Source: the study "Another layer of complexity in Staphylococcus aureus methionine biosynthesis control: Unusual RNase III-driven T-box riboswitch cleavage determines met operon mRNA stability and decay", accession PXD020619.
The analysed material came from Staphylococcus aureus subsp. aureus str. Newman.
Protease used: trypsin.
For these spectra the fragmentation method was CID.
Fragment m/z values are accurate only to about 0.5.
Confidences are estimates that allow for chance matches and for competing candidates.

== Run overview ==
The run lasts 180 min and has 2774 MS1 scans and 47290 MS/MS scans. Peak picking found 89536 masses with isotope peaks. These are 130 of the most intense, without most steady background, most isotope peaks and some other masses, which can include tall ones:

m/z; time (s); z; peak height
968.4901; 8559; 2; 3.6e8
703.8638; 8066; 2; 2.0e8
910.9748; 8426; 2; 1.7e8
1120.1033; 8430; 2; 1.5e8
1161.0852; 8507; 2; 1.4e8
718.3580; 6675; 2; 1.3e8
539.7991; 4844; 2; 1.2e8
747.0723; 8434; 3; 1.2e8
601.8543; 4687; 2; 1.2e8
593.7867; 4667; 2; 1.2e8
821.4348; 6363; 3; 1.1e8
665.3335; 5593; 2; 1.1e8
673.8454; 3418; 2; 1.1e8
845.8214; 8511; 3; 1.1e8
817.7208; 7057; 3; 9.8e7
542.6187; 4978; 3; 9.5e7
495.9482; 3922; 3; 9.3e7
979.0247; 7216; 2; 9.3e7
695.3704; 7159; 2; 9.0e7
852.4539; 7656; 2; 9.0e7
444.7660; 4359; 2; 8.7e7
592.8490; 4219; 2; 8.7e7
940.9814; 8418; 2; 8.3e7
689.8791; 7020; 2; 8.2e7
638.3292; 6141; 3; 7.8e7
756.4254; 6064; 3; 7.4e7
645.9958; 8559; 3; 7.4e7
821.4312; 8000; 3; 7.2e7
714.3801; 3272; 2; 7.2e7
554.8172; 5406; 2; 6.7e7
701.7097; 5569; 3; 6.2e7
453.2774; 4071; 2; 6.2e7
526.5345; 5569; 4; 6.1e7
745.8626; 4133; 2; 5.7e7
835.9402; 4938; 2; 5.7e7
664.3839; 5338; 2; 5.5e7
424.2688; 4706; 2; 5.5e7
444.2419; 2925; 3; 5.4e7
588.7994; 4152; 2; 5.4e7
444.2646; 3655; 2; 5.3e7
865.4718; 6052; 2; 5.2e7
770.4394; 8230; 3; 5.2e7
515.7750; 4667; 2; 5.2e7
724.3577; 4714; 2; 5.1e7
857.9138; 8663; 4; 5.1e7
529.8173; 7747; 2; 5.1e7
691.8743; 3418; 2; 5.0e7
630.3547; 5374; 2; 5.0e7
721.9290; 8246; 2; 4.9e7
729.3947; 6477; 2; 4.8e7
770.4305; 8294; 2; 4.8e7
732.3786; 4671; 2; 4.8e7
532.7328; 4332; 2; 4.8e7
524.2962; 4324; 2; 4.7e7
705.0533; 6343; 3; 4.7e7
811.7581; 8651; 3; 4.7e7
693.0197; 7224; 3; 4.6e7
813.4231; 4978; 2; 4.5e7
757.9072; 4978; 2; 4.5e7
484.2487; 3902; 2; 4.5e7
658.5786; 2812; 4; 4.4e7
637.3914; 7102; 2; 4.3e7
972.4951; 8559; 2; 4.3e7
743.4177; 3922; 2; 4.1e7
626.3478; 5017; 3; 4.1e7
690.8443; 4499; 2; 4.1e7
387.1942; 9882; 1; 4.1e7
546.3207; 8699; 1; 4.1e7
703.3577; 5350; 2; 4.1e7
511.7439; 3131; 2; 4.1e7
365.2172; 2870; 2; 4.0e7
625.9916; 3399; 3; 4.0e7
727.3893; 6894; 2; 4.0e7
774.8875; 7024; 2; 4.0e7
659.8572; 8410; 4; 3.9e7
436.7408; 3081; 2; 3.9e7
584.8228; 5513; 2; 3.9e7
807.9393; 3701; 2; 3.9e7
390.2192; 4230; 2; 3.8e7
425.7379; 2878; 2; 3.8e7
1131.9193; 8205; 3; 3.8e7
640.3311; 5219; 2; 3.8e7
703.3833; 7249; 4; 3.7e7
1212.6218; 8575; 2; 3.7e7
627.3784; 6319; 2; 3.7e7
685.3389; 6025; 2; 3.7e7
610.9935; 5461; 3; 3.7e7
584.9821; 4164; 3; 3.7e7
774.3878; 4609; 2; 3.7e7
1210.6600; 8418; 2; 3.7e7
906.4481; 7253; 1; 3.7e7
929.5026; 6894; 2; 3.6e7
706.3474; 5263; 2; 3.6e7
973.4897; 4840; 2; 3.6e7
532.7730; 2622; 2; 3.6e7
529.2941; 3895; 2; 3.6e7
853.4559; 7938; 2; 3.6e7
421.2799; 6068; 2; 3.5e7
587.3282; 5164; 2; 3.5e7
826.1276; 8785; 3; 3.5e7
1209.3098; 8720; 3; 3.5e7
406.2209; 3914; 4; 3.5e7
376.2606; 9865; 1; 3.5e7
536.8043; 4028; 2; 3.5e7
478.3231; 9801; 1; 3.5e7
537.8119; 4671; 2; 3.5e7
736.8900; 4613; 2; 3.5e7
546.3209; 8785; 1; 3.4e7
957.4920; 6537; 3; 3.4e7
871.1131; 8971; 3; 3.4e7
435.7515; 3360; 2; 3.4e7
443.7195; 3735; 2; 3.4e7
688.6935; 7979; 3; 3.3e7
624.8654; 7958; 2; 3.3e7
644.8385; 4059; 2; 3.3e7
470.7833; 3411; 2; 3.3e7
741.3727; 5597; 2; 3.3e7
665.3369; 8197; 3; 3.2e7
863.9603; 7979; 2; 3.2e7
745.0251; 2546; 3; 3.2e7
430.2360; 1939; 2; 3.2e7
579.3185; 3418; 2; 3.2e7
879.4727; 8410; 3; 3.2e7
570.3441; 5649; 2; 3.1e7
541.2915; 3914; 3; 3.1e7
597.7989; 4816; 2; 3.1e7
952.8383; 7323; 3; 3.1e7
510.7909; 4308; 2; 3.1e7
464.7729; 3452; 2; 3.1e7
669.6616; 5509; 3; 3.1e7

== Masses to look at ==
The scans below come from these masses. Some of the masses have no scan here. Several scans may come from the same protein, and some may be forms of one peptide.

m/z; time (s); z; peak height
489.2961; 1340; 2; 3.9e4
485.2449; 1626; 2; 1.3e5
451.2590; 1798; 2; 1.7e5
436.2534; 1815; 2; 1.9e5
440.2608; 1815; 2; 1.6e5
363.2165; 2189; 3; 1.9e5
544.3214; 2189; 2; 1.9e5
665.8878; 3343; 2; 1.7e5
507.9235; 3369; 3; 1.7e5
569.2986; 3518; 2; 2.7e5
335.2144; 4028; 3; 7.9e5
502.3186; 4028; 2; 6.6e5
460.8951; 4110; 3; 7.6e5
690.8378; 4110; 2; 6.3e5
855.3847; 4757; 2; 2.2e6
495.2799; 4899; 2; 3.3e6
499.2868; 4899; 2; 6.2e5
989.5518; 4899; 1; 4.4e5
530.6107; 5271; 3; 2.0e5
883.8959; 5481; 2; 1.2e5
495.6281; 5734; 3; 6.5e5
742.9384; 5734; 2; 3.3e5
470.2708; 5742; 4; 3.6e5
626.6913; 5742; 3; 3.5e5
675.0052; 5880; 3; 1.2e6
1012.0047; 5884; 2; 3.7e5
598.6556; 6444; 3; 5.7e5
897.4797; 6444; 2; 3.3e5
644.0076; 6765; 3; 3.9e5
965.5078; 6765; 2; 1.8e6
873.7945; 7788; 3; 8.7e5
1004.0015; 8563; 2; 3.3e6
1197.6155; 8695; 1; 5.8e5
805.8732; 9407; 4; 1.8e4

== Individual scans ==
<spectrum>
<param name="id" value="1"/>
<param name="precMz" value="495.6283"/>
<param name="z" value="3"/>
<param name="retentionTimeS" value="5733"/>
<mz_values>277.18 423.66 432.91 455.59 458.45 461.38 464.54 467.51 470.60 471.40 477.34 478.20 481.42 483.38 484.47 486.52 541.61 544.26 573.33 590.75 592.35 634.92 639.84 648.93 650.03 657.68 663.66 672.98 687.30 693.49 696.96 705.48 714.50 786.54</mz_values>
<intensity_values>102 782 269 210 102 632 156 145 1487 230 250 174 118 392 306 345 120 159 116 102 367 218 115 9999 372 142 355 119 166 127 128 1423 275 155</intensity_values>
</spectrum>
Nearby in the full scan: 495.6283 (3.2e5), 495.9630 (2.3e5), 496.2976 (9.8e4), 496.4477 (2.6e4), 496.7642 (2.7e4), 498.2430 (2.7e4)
Matched peaks: {"b10++": 592.35, "b11++": 648.93, "b12++": 705.48}
Top candidate: VKTQIEELKNILG
Estimated confidence: 99%
Protein: thioredoxin-dependent peroxiredoxin (NWMN_1755, A0A0H3K9A6)

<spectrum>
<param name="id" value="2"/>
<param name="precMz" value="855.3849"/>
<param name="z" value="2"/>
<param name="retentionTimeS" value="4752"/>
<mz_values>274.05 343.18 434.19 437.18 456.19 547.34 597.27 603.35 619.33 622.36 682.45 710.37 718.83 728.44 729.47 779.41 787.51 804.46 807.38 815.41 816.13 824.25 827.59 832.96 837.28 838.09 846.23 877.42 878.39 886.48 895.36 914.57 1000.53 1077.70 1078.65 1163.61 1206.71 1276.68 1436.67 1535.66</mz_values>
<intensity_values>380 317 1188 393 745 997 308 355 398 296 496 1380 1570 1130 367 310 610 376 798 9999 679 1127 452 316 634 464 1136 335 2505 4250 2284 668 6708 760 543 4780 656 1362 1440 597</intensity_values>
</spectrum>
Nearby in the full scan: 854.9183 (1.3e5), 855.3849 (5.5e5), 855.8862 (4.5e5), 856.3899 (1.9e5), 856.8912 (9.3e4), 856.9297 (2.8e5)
Matched peaks: {"y5": 603.35, "y7": 815.41, "y8": 886.48, "y9": 1000.53, "y10": 1163.61, "y11": 1276.68, "y12++": 718.83, "b3": 434.19, "b4": 547.34, "b5": 710.37, "b6": 824.25, "b7": 895.36, "b13": 1535.66, "b6-NH3": 807.38, "b7-H2O": 877.42, "b7-NH3": 878.39, "a5": 682.45, "y12 or b12": 1436.67, "prec-H2O++": 846.23}
Top candidate: C(cam)IC(cam)LYNAPDEEAVR
Estimated confidence: 99%
Protein: Uncharacterized protein (NWMN_0115, A0A0H3K6D1)

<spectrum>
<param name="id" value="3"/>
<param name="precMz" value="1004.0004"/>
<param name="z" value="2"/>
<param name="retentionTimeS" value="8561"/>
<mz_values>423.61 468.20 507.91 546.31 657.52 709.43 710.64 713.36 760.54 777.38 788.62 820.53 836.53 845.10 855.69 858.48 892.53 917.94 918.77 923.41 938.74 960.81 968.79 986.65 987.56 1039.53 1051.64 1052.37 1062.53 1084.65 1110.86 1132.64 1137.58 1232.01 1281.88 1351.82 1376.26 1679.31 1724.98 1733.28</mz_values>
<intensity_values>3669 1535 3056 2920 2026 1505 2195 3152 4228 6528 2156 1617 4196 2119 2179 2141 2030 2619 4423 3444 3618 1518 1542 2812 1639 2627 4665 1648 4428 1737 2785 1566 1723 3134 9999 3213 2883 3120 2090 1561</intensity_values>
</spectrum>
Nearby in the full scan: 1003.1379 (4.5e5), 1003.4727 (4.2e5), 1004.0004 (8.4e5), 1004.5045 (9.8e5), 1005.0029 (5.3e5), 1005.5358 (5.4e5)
Matched peaks: none made
Top candidate: none found

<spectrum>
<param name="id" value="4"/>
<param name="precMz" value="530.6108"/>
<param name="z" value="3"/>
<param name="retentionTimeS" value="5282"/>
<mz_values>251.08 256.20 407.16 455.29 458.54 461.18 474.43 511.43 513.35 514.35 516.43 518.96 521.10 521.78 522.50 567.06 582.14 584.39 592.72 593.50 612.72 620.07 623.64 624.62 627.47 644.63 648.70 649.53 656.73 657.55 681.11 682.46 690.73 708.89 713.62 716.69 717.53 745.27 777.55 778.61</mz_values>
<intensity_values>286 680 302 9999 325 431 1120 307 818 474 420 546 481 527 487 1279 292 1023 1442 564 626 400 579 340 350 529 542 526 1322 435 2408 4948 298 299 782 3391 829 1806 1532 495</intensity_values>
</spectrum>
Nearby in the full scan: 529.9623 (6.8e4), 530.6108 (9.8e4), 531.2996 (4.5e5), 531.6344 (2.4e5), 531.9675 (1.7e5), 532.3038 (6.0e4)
Matched peaks: {"y9++": 516.43, "y10++": 567.06, "y12++": 681.11, "y13++": 716.69, "y14++": 745.27}
Top candidate: TGADLTDLSHVYVAK
Estimated confidence: 90%
Protein: Cell shape-determining protein MreC (mreC, A0A0H3KD55)

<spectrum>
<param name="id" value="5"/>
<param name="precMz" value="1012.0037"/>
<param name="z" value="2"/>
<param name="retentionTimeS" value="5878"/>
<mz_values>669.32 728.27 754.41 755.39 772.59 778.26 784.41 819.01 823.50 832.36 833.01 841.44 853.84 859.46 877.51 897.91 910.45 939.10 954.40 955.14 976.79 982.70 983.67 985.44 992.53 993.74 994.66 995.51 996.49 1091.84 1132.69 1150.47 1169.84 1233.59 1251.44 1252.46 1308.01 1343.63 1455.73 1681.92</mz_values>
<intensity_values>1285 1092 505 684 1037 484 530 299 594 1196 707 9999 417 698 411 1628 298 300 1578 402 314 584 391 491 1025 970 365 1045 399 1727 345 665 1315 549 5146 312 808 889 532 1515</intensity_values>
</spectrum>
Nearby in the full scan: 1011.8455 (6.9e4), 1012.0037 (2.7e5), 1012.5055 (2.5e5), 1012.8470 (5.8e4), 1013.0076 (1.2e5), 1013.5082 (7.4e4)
Matched peaks: {"y8": 859.46, "y11": 1150.47, "y12": 1251.44, "y14": 1455.73, "y14++": 728.27, "y16": 1681.92, "y16++": 841.44, "y17++": 897.91, "y18++": 954.40, "y10-H2O": 995.51, "y11-H2O": 1132.69, "y16-H2O++": 832.36, "b9-H2O": 992.53, "y7 or b7": 772.59, "y12 isotope": 1252.46}
Top candidate: DLLPEGFTHPGSPNGTFTK(+8)
Estimated confidence: 90%
Protein: Isoleucine--tRNA ligase (ileS, A6QG93)

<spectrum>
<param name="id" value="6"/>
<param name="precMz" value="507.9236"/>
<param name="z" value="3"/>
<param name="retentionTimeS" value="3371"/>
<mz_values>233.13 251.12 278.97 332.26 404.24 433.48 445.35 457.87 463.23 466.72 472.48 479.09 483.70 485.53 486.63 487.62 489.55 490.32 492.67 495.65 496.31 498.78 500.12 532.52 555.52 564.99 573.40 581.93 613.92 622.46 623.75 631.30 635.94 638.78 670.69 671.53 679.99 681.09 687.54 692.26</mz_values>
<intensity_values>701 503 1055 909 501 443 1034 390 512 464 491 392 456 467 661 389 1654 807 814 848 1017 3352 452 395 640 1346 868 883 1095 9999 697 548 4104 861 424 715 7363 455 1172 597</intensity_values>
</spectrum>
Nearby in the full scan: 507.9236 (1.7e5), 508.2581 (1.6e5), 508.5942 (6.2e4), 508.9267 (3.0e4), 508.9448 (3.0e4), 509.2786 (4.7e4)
Matched peaks: {"y3": 332.26, "y4": 445.35, "y5": 573.40, "y6": 687.54, "y10++": 564.99, "y11++": 622.46, "y12++": 679.99, "a2": 251.12}
Top candidate: YDDEKALNQLGQK
Estimated confidence: 99%
Protein: N5-carboxyaminoimidazole ribonucleotide synthase (purK, Q99V32)

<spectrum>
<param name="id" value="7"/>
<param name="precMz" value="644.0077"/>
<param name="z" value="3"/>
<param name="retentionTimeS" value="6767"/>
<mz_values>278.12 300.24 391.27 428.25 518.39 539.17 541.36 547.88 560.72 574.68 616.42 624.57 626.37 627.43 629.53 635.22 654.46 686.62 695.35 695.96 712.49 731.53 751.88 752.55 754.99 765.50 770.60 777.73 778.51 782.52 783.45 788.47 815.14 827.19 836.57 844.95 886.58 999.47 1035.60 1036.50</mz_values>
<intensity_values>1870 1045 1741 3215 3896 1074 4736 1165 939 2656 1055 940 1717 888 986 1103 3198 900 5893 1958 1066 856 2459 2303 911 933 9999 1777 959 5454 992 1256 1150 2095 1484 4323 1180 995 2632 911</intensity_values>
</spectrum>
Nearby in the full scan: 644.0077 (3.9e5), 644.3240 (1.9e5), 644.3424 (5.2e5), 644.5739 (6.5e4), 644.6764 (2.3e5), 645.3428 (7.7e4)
Matched peaks: {"y2": 300.24, "y3": 428.25, "y4": 541.36, "y5": 654.46, "y6": 782.52, "y9++": 547.88, "y10++": 629.53, "y13++": 770.60, "y14++": 827.19, "b2": 278.12, "b3": 391.27, "b5": 616.42, "b7": 836.57, "b9": 1035.60, "b9++": 518.39, "b12++": 695.35, "b13++": 751.88, "y6-NH3": 765.50, "b12-H2O++": 686.62, "y6 isotope": 783.45, "b9 isotope": 1036.50}
Top candidate: YNIPQGYQAIQLLQDR(+10)
Estimated confidence: 99%
Protein: N5-carboxyaminoimidazole ribonucleotide synthase (purK, Q99V32)

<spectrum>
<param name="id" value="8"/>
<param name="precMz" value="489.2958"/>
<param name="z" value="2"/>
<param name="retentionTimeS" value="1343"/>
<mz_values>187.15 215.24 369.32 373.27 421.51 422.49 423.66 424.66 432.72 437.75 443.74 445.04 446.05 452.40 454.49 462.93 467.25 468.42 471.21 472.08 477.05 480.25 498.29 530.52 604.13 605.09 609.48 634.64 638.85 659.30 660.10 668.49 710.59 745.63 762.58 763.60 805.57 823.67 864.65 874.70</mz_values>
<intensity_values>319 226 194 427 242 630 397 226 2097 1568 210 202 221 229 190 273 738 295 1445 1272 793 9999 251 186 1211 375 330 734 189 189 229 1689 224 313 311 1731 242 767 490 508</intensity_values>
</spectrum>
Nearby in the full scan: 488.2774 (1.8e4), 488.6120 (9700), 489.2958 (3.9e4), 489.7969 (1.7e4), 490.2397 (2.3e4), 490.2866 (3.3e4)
Matched peaks: {"y3": 369.32, "y4": 498.29, "y5": 634.64, "y6": 763.60, "y7": 864.65, "y7++": 432.72, "b2": 215.24, "b5": 609.48, "b6": 710.59, "b7": 823.67, "y6-H2O": 745.63, "b7-H2O": 805.57, "a2": 187.15, "a4": 452.40}
Top candidate: LTEK(+8)ETLK(+8)
Estimated confidence: 99%
Protein: N5-carboxyaminoimidazole ribonucleotide synthase (purK, Q99V32)

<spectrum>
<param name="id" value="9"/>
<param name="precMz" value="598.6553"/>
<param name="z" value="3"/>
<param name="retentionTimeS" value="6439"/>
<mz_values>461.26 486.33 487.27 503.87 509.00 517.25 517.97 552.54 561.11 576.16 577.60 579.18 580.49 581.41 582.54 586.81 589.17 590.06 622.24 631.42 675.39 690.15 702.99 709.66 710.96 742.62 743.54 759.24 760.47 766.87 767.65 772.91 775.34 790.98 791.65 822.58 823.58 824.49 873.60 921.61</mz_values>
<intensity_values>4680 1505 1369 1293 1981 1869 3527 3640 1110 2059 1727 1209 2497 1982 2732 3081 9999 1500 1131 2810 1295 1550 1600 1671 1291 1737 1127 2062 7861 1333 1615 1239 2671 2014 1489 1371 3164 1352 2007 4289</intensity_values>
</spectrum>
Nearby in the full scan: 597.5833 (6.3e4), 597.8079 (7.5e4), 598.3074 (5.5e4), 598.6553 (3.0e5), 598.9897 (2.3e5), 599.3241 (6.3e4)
Matched peaks: {"y5": 631.42, "y6": 760.47, "y7": 873.60, "y10++": 586.81, "b8": 921.61, "b8++": 461.26, "b9++": 517.97, "b10++": 582.54, "b12++": 690.15, "b9-H2O++": 509.00}
Top candidate: VR(+10)QDILDAIENTNFK(+8)
Estimated confidence: 99%
Protein: Isoleucine--tRNA ligase (ileS, A6QG93)

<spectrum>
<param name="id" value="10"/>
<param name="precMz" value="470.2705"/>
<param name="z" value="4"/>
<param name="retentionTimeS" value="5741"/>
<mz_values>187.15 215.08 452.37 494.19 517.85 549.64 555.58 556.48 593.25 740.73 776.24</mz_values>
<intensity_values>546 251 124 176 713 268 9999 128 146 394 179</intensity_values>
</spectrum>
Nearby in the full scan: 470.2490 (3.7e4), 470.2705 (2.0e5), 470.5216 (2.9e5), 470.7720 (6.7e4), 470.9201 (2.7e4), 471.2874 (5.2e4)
Matched peaks: {"y12++": 740.73, "y13+++": 517.85, "y14+++": 555.58, "b2": 215.08, "a2": 187.15}
Top candidate: TIIALQHLLLNYNHSK
Estimated confidence: 90%
Protein: ADP-ribose pyrophosphatase (NWMN_1407, A0A0H3K893)

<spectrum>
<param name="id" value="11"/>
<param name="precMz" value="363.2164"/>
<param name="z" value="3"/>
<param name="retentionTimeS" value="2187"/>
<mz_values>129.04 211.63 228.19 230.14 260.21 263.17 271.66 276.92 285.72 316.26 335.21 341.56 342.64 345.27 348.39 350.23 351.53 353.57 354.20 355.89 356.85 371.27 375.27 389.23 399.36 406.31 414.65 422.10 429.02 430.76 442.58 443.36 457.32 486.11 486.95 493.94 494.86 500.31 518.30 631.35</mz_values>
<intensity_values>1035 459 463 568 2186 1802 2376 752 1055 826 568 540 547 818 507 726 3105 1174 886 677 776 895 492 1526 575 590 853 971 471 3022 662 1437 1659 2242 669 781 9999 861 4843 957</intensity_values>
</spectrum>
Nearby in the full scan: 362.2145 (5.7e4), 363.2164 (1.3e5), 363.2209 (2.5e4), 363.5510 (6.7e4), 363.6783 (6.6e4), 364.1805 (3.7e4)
Matched peaks: {"y2": 260.21, "y3": 389.23, "y4": 518.30, "y5": 631.35, "y5++": 316.26, "y7++": 430.76, "y8++": 494.86, "b2": 228.19, "b4": 457.32, "b5++": 285.72, "b6++": 350.23, "b7++": 414.65, "y1-H2O": 129.04, "y4-H2O": 500.31, "y3-H2O or y6-H2O++": 371.27}
Top candidate: VKTQIEELK
Estimated confidence: 99%
Protein: thioredoxin-dependent peroxiredoxin (NWMN_1755, A0A0H3K9A6)

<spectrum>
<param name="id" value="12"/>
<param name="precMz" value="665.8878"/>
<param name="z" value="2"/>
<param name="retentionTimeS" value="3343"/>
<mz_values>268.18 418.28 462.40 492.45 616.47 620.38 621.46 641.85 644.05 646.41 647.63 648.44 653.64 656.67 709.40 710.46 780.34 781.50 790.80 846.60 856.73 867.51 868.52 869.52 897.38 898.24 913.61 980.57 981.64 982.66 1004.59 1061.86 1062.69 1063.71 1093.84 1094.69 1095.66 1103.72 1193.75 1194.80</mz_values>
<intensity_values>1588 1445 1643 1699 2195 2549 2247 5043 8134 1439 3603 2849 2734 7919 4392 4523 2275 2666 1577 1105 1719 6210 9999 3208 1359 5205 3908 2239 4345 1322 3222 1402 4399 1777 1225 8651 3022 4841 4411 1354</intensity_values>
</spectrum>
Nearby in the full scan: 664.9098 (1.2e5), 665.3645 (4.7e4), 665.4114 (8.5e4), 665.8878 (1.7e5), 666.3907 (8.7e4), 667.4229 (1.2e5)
Matched peaks: {"y4": 418.28, "y6": 646.41, "y8": 846.60, "y10": 1004.59, "y11": 1103.72, "y12++": 616.47, "b9": 913.61, "b8-NH3": 781.50, "prec-H2O++": 656.67}
Top candidate: VKVGTTVLDGSVR
Estimated confidence: 99%
Protein: ATP synthase subunit delta (atpH, A6QIV0)

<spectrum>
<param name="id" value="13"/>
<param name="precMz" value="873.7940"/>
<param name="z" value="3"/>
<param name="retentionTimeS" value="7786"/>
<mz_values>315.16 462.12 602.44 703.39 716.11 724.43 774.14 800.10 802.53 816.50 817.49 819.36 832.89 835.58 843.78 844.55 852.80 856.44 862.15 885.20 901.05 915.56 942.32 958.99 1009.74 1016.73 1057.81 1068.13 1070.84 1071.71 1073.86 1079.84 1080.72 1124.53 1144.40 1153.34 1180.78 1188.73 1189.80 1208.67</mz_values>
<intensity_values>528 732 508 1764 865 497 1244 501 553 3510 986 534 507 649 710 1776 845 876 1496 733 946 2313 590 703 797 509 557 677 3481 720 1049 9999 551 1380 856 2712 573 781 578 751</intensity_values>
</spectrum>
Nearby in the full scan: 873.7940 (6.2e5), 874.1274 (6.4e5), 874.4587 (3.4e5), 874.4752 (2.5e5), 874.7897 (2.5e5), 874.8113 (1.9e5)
Matched peaks: {"y5": 602.44, "y6": 703.39, "y7": 816.50, "y8": 915.56, "y9": 1016.73, "y11": 1188.73, "y13++": 716.11, "y16++": 901.05, "y19++": 1079.84, "y20++": 1153.34, "b3": 315.16, "b4": 462.12, "b7": 819.36, "b13++": 774.14, "b15++": 852.80, "b17++": 958.99, "b18++": 1009.74, "b20++": 1124.53, "b21++": 1180.78, "y19-H2O++": 1070.84, "y20-H2O++": 1144.40, "y7 isotope": 817.49, "y11 isotope": 1189.80}
Top candidate: GEQFPIFKLENQDGTVITNDILK
Estimated confidence: 99%
Protein: thioredoxin-dependent peroxiredoxin (NWMN_1755, A0A0H3K9A6)

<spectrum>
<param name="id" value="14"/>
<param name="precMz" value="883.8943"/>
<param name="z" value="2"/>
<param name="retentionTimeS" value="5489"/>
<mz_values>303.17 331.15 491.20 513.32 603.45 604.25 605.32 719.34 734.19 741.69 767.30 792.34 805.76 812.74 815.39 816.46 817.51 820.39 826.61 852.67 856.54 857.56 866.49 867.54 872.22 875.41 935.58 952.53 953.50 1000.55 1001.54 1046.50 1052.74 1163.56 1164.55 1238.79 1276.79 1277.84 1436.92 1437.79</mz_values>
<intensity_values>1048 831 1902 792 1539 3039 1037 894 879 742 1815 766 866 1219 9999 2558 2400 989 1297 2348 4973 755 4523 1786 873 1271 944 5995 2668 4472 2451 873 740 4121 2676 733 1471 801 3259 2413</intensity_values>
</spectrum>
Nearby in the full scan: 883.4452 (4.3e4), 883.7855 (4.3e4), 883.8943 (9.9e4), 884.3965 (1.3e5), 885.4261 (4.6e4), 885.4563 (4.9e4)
Matched peaks: {"y5": 603.45, "y7": 815.39, "y9": 1000.55, "y10": 1163.56, "y11": 1276.79, "y12": 1436.92, "b2": 331.15, "b3": 491.20, "b4": 604.25, "b5": 767.30, "b7": 952.53, "b7-NH3": 935.58, "a2": 303.17, "b4 isotope": 605.32, "y7 isotope": 816.46, "b7 isotope": 953.50, "y9 isotope": 1001.54, "y11 isotope": 1277.84, "y12 isotope": 1437.79}
Top candidate: (cam)-C(cam)IC(cam)LYNAPDEEAVR
Estimated confidence: 40%
Protein: Uncharacterized protein (NWMN_0115, A0A0H3K6D1), if the peptide is right

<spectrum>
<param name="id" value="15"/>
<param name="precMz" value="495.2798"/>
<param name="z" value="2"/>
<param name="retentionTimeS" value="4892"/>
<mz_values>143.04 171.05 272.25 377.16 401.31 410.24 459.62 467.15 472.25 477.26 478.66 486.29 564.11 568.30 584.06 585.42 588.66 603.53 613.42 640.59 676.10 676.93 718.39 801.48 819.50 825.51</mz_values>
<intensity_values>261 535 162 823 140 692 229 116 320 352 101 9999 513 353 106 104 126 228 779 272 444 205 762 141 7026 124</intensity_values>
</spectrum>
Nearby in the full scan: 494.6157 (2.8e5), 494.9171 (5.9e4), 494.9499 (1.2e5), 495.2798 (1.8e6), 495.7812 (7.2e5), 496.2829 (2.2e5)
Matched peaks: {"y3": 377.16, "y5": 603.53, "y6": 718.39, "y7": 819.50, "y7++": 410.24, "b2": 171.05, "b3": 272.25, "b6": 613.42, "y7-H2O": 801.48, "b8-H2O": 825.51, "a2": 143.04, "prec-H2O++": 486.29}
Top candidate: AVTDLLTEK
Estimated confidence: 99%
Protein: Isoleucine--tRNA ligase (ileS, A6QG93)

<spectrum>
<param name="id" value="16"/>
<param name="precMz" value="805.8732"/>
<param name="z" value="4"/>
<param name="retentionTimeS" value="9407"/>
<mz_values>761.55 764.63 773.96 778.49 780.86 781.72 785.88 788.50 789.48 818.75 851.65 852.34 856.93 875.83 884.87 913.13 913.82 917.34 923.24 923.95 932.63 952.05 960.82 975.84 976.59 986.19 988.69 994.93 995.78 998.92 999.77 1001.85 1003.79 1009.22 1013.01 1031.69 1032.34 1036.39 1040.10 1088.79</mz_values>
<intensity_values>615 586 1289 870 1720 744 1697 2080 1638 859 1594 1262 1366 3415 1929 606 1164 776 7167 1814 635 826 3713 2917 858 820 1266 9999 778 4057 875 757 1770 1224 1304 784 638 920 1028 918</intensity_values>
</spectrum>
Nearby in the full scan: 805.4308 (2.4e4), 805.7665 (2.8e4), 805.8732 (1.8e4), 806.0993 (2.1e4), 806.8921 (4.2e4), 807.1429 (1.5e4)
Matched peaks: none made
Top candidate: unassigned

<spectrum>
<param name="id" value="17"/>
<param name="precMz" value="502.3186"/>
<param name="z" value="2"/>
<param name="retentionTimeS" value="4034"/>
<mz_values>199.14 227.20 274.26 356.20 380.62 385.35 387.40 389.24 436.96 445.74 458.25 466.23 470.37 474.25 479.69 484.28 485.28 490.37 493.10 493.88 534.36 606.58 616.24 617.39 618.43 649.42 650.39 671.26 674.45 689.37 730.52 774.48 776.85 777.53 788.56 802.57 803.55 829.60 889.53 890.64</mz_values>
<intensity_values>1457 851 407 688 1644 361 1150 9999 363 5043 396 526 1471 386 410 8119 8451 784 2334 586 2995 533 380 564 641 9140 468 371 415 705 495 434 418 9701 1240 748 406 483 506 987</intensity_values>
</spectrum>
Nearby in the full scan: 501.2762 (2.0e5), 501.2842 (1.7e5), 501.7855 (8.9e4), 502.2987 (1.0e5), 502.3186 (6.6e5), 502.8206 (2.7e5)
Matched peaks: {"y2": 274.26, "y3": 387.40, "y4": 534.36, "y5": 649.42, "y6": 777.53, "y6++": 389.24, "y7": 890.64, "y7++": 445.74, "b2": 227.20, "b4": 470.37, "b5": 617.39, "b6": 730.52, "b7": 829.60, "a2": 199.14, "prec-H2O++": 493.10, "y5 isotope": 650.39}
Top candidate: ILKDFIVR
Estimated confidence: 99%
Protein: Isoleucine--tRNA ligase (ileS, A6QG93)

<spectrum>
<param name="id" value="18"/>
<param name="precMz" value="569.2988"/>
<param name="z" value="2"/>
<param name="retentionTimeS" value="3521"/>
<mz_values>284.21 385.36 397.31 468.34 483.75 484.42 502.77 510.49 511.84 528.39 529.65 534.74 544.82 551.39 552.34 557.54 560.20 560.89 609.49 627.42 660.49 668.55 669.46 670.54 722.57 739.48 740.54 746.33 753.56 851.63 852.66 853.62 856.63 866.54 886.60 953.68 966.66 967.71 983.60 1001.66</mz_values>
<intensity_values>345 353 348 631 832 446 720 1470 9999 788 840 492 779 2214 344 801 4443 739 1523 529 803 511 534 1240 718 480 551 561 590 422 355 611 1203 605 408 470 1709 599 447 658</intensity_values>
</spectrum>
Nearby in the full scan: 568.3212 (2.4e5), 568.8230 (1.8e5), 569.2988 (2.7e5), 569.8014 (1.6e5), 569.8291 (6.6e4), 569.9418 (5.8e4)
Matched peaks: {"y3": 385.36, "y4": 484.42, "y5": 670.54, "y7": 856.63, "y8++": 511.84, "b4": 468.34, "b6": 753.56, "b7": 866.54, "b8": 953.68, "prec-H2O++": 560.20}
Top candidate: DR(+10)GEWVISR(+10)
Estimated confidence: 99%
Protein: Isoleucine--tRNA ligase (ileS, A6QG93)

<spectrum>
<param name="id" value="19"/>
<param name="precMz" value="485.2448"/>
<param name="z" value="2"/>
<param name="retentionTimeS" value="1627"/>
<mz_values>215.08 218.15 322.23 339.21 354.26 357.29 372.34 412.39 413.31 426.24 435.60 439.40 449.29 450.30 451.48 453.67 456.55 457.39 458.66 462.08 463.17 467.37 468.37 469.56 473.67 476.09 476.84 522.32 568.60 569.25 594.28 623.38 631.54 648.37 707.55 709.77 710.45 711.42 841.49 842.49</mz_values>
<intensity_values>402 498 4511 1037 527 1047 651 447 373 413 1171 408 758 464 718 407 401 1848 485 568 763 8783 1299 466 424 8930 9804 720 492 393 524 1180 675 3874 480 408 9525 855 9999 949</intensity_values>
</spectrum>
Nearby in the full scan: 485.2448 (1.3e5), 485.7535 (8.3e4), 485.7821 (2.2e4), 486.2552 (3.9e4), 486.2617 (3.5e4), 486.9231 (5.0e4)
Matched peaks: {"y2": 322.23, "y4": 522.32, "y5": 623.38, "y6": 710.45, "y7": 841.49, "b6": 648.37, "prec-H2O++": 476.09, "y6 isotope": 711.42, "y7 isotope": 842.49}
Top candidate: KMSTAEFR
Estimated confidence: 99%
Protein: Isoleucine--tRNA ligase (ileS, A6QG93)

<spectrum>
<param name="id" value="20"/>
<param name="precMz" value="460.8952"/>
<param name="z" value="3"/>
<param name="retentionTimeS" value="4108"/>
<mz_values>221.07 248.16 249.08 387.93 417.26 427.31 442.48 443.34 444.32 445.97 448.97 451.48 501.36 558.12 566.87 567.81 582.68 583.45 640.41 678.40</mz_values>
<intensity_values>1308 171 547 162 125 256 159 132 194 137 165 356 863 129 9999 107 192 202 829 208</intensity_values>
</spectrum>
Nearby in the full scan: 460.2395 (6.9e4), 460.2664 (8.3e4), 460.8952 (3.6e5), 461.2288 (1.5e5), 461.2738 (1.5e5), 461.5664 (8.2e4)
Matched peaks: {"y8++": 501.36, "y9++": 566.87, "y10++": 640.41, "y10+++": 427.31, "b2": 249.08, "a2": 221.07}
Top candidate: TFMNLRDDVNR
Estimated confidence: 99%
Protein: Isoleucine--tRNA ligase (ileS, A6QG93)

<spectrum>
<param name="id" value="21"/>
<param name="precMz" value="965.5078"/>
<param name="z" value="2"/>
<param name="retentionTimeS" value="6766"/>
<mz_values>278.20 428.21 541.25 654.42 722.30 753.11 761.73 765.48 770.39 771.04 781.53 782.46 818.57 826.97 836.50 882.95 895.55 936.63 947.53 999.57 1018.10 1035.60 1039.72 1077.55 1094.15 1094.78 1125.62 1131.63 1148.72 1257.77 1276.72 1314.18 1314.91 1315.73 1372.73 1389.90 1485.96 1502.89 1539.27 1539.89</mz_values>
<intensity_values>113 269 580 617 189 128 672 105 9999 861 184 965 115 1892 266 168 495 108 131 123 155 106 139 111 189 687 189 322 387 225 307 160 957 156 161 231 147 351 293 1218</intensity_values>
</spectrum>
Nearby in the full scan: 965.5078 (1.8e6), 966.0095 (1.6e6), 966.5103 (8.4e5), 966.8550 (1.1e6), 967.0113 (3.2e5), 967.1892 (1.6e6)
Same neutral mass as scan 7, in a different charge state and at about the same time. The peaks in common include scan 7's b7, b9, y3, y4, y5, y6, y13++ and y14++.
Matched peaks: {"y3": 428.21, "y4": 541.25, "y5": 654.42, "y6": 782.46, "y7": 895.55, "y9": 1094.78, "y10": 1257.77, "y11": 1314.91, "y13": 1539.89, "y13++": 770.39, "y14++": 826.97, "b7": 836.50, "b9": 1035.60, "b10": 1148.72, "b11": 1276.72, "b12": 1389.90, "b13": 1502.89, "y13-H2O++": 761.73, "b10-NH3": 1131.63, "y11 isotope": 1315.73}
Top candidate: YNIPQGYQAIQLLQDR(+10)
Estimated confidence: 99%
Protein: N5-carboxyaminoimidazole ribonucleotide synthase (purK, Q99V32)

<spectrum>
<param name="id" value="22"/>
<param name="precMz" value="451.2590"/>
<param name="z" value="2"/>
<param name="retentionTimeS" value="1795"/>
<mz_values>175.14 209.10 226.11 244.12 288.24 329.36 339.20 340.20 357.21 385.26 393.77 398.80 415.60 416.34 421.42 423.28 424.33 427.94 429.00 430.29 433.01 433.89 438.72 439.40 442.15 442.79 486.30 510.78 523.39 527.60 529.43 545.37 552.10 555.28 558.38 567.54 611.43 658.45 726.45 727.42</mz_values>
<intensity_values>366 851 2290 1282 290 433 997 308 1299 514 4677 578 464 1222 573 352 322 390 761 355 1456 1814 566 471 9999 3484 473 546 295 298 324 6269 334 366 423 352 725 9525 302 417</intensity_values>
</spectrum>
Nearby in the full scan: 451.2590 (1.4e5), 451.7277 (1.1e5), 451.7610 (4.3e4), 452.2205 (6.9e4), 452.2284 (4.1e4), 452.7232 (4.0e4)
Matched peaks: {"y1": 175.14, "y2": 288.24, "y3": 416.34, "y4": 545.37, "y5": 658.45, "y6++": 393.77, "b2": 244.12, "b3": 357.21, "b4": 486.30, "b6": 727.42, "b2-H2O": 226.11, "b3-H2O": 339.20, "a3": 329.36, "prec-H2O++": 442.15}
Top candidate: DKIEQLR
Estimated confidence: 98%
Protein: ATP synthase subunit delta (atpH, A6QIV0)

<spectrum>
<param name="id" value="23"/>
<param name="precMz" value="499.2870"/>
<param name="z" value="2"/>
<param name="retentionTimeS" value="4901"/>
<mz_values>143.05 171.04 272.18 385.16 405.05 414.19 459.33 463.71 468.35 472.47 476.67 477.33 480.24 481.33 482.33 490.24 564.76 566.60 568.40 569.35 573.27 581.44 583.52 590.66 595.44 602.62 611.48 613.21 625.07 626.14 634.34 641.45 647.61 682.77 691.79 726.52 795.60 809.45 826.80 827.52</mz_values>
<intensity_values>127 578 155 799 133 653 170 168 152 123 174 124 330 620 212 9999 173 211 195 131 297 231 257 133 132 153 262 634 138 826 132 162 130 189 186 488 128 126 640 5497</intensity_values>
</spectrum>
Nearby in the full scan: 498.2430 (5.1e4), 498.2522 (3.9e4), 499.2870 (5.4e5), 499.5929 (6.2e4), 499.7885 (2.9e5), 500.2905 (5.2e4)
Compared with scan 15, this peptide measures about 8.01 Da heavier. The peaks in common include scan 15's b2 and b6. Moved by the same mass, divided by the ion's charge: that scan's y3 to 385.16, y5 to 611.48, y6 to 726.52, y7 to 827.52, y7++ to 414.19.
Matched peaks: {"y3": 385.16, "y5": 611.48, "y6": 726.52, "y7": 827.52, "y7++": 414.19, "b2": 171.04, "b6": 613.21, "y4-H2O": 480.24, "y4-NH3": 481.33, "prec-H2O++": 490.24}
Top candidate: AVTDLLTEK(+8)
Estimated confidence: 99%
Protein: Isoleucine--tRNA ligase (ileS, A6QG93)

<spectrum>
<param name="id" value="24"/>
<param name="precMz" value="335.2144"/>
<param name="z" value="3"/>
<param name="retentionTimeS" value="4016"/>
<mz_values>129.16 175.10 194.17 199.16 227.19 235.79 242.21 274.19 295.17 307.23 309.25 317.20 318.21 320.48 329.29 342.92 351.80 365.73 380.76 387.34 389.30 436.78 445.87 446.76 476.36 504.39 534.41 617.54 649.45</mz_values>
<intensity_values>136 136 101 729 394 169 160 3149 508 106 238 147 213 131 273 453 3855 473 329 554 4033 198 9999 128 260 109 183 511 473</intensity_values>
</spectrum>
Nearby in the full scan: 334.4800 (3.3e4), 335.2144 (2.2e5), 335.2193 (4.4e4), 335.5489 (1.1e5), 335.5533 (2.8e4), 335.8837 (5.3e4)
The same neutral mass as scan 17, at another charge and at about the same time. Shared peaks include scan 17's b2, b5, y2, y3, y4, y5, y6++ and y7++.
Matched peaks: {"y2": 274.19, "y3": 387.34, "y4": 534.41, "y5": 649.45, "y6++": 389.30, "y7++": 445.87, "b2": 227.19, "b5": 617.54, "b5++": 309.25, "b6++": 365.73, "a2": 199.16, "prec-H2O+++": 329.29}
Top candidate: ILKDFIVR
Estimated confidence: 99%
Protein: Isoleucine--tRNA ligase (ileS, A6QG93)

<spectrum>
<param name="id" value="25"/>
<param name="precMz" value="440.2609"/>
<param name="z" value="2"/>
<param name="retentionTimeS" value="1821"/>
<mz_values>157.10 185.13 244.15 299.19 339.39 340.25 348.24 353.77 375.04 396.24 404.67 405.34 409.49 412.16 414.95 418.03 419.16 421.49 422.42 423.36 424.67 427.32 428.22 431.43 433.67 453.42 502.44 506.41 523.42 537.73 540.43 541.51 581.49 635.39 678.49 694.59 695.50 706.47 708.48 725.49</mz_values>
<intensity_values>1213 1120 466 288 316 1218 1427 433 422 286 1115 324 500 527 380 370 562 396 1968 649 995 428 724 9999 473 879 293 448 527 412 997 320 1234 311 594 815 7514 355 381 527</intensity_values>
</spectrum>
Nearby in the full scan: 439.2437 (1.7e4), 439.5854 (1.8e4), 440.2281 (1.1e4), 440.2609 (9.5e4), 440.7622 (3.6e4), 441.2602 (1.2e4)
Matched peaks: {"y3": 340.25, "y4": 453.42, "y5": 581.49, "y6": 695.50, "y6++": 348.24, "b2": 185.13, "b3": 299.19, "b4": 427.32, "b5": 540.43, "b7": 725.49, "y6-NH3": 678.49, "b5-NH3": 523.42, "b7-NH3": 708.48, "a2": 157.10, "prec-H2O++": 431.43, "b5 isotope": 541.51}
Top candidate: ALNQLGQK(+8)
Estimated confidence: 99%
Protein: N5-carboxyaminoimidazole ribonucleotide synthase (purK, Q99V32)

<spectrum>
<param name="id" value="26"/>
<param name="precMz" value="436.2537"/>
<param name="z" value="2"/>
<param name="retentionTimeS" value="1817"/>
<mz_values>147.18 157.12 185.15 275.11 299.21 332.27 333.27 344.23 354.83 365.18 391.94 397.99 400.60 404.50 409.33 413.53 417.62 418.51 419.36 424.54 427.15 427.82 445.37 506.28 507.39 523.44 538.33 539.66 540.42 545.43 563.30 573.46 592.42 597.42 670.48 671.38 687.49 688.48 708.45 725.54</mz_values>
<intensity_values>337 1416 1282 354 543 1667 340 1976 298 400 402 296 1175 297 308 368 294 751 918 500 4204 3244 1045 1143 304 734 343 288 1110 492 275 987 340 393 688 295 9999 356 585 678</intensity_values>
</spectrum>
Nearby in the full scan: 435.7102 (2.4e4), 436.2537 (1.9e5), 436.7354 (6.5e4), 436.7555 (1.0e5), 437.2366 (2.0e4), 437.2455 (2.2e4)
Relative to scan 25, the neutral mass is about 8.01 Da lighter. Shared peaks include that scan's b2, b3, b5 and b7. Moved by the same mass, divided by the ion's charge: that scan's y3 to 332.27, y4 to 445.37, y5 to 573.46, y6 to 687.49, y6++ to 344.23.
Matched peaks: {"y1": 147.18, "y2": 275.11, "y3": 332.27, "y4": 445.37, "y5": 573.46, "y6": 687.49, "y6++": 344.23, "b2": 185.15, "b3": 299.21, "b5": 540.42, "b6": 597.42, "b7": 725.54, "y6-NH3": 670.48, "b4-H2O": 409.33, "b5-NH3": 523.44, "b7-NH3": 708.45, "a2": 157.12, "prec-H2O++": 427.15, "y6-NH3 isotope": 671.38, "y6 isotope": 688.48}
Top candidate: ALNQLGQK
Estimated confidence: 99%
Protein: N5-carboxyaminoimidazole ribonucleotide synthase (purK, Q99V32)

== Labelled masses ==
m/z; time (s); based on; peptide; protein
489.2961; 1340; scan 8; LTEK(+8)ETLK(+8); purK
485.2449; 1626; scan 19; KMSTAEFR; ileS
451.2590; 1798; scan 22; DKIEQLR; atpH
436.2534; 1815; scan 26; ALNQLGQK; purK
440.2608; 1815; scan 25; ALNQLGQK(+8); purK
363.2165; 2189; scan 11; VKTQIEELK; thioredoxin-dependent peroxiredoxin (A0A0H3K9A6)
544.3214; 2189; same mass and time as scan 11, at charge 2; VKTQIEELK; thioredoxin-dependent peroxiredoxin (A0A0H3K9A6)
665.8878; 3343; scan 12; VKVGTTVLDGSVR; atpH
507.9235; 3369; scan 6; YDDEKALNQLGQK; purK
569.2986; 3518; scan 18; DR(+10)GEWVISR(+10); ileS
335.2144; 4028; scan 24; ILKDFIVR; ileS
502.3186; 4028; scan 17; ILKDFIVR; ileS
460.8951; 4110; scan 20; TFMNLRDDVNR; ileS
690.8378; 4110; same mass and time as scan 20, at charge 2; TFMNLRDDVNR; ileS
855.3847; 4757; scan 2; C(cam)IC(cam)LYNAPDEEAVR; Uncharacterized protein (A0A0H3K6D1)
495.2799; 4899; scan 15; AVTDLLTEK; ileS
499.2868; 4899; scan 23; AVTDLLTEK(+8); ileS
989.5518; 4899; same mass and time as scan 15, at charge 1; AVTDLLTEK; ileS
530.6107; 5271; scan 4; TGADLTDLSHVYVAK; mreC
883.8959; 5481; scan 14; (cam)-C(cam)IC(cam)LYNAPDEEAVR (only a guess); Uncharacterized protein (A0A0H3K6D1), if the peptide is right
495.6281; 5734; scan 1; VKTQIEELKNILG; thioredoxin-dependent peroxiredoxin (A0A0H3K9A6)
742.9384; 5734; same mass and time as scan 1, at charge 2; VKTQIEELKNILG; thioredoxin-dependent peroxiredoxin (A0A0H3K9A6)
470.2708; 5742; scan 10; TIIALQHLLLNYNHSK; ADP-ribose pyrophosphatase (A0A0H3K893)
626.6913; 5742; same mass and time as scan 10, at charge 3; TIIALQHLLLNYNHSK; ADP-ribose pyrophosphatase (A0A0H3K893)
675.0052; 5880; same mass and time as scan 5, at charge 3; DLLPEGFTHPGSPNGTFTK(+8); ileS
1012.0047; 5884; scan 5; DLLPEGFTHPGSPNGTFTK(+8); ileS
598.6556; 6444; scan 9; VR(+10)QDILDAIENTNFK(+8); ileS
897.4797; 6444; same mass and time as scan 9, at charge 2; VR(+10)QDILDAIENTNFK(+8); ileS
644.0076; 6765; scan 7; YNIPQGYQAIQLLQDR(+10); purK
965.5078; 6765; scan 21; YNIPQGYQAIQLLQDR(+10); purK
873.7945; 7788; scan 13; GEQFPIFKLENQDGTVITNDILK; thioredoxin-dependent peroxiredoxin (A0A0H3K9A6)
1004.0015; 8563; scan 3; unknown; -
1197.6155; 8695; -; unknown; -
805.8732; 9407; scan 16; unknown; -

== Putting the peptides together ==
- Scans 1, 11 and 13: 3 peptides of thioredoxin-dependent peroxiredoxin (NWMN_1755, A0A0H3K9A6). These scans cover residues 5-27 and 139-151 of its 151 residues.
- Scans 5, 9, 15, 17, 18, 19, 20, 23 and 24: 7 peptides of Isoleucine--tRNA ligase (ileS, A6QG93). These scans cover residues 72-79, 114-121, 373-381, 419-433, 447-455, 502-520 and 800-810 of its 917 residues.
- Scans 6, 7, 8, 21, 25 and 26: 4 peptides of N5-carboxyaminoimidazole ribonucleotide synthase (purK, Q99V32). These scans cover residues 58-70 and 93-116 of its 374 residues.
- Scans 12 and 22: 2 peptides of ATP synthase subunit delta (atpH, A6QIV0). These scans cover residues 38-44 and 153-165 of its 179 residues.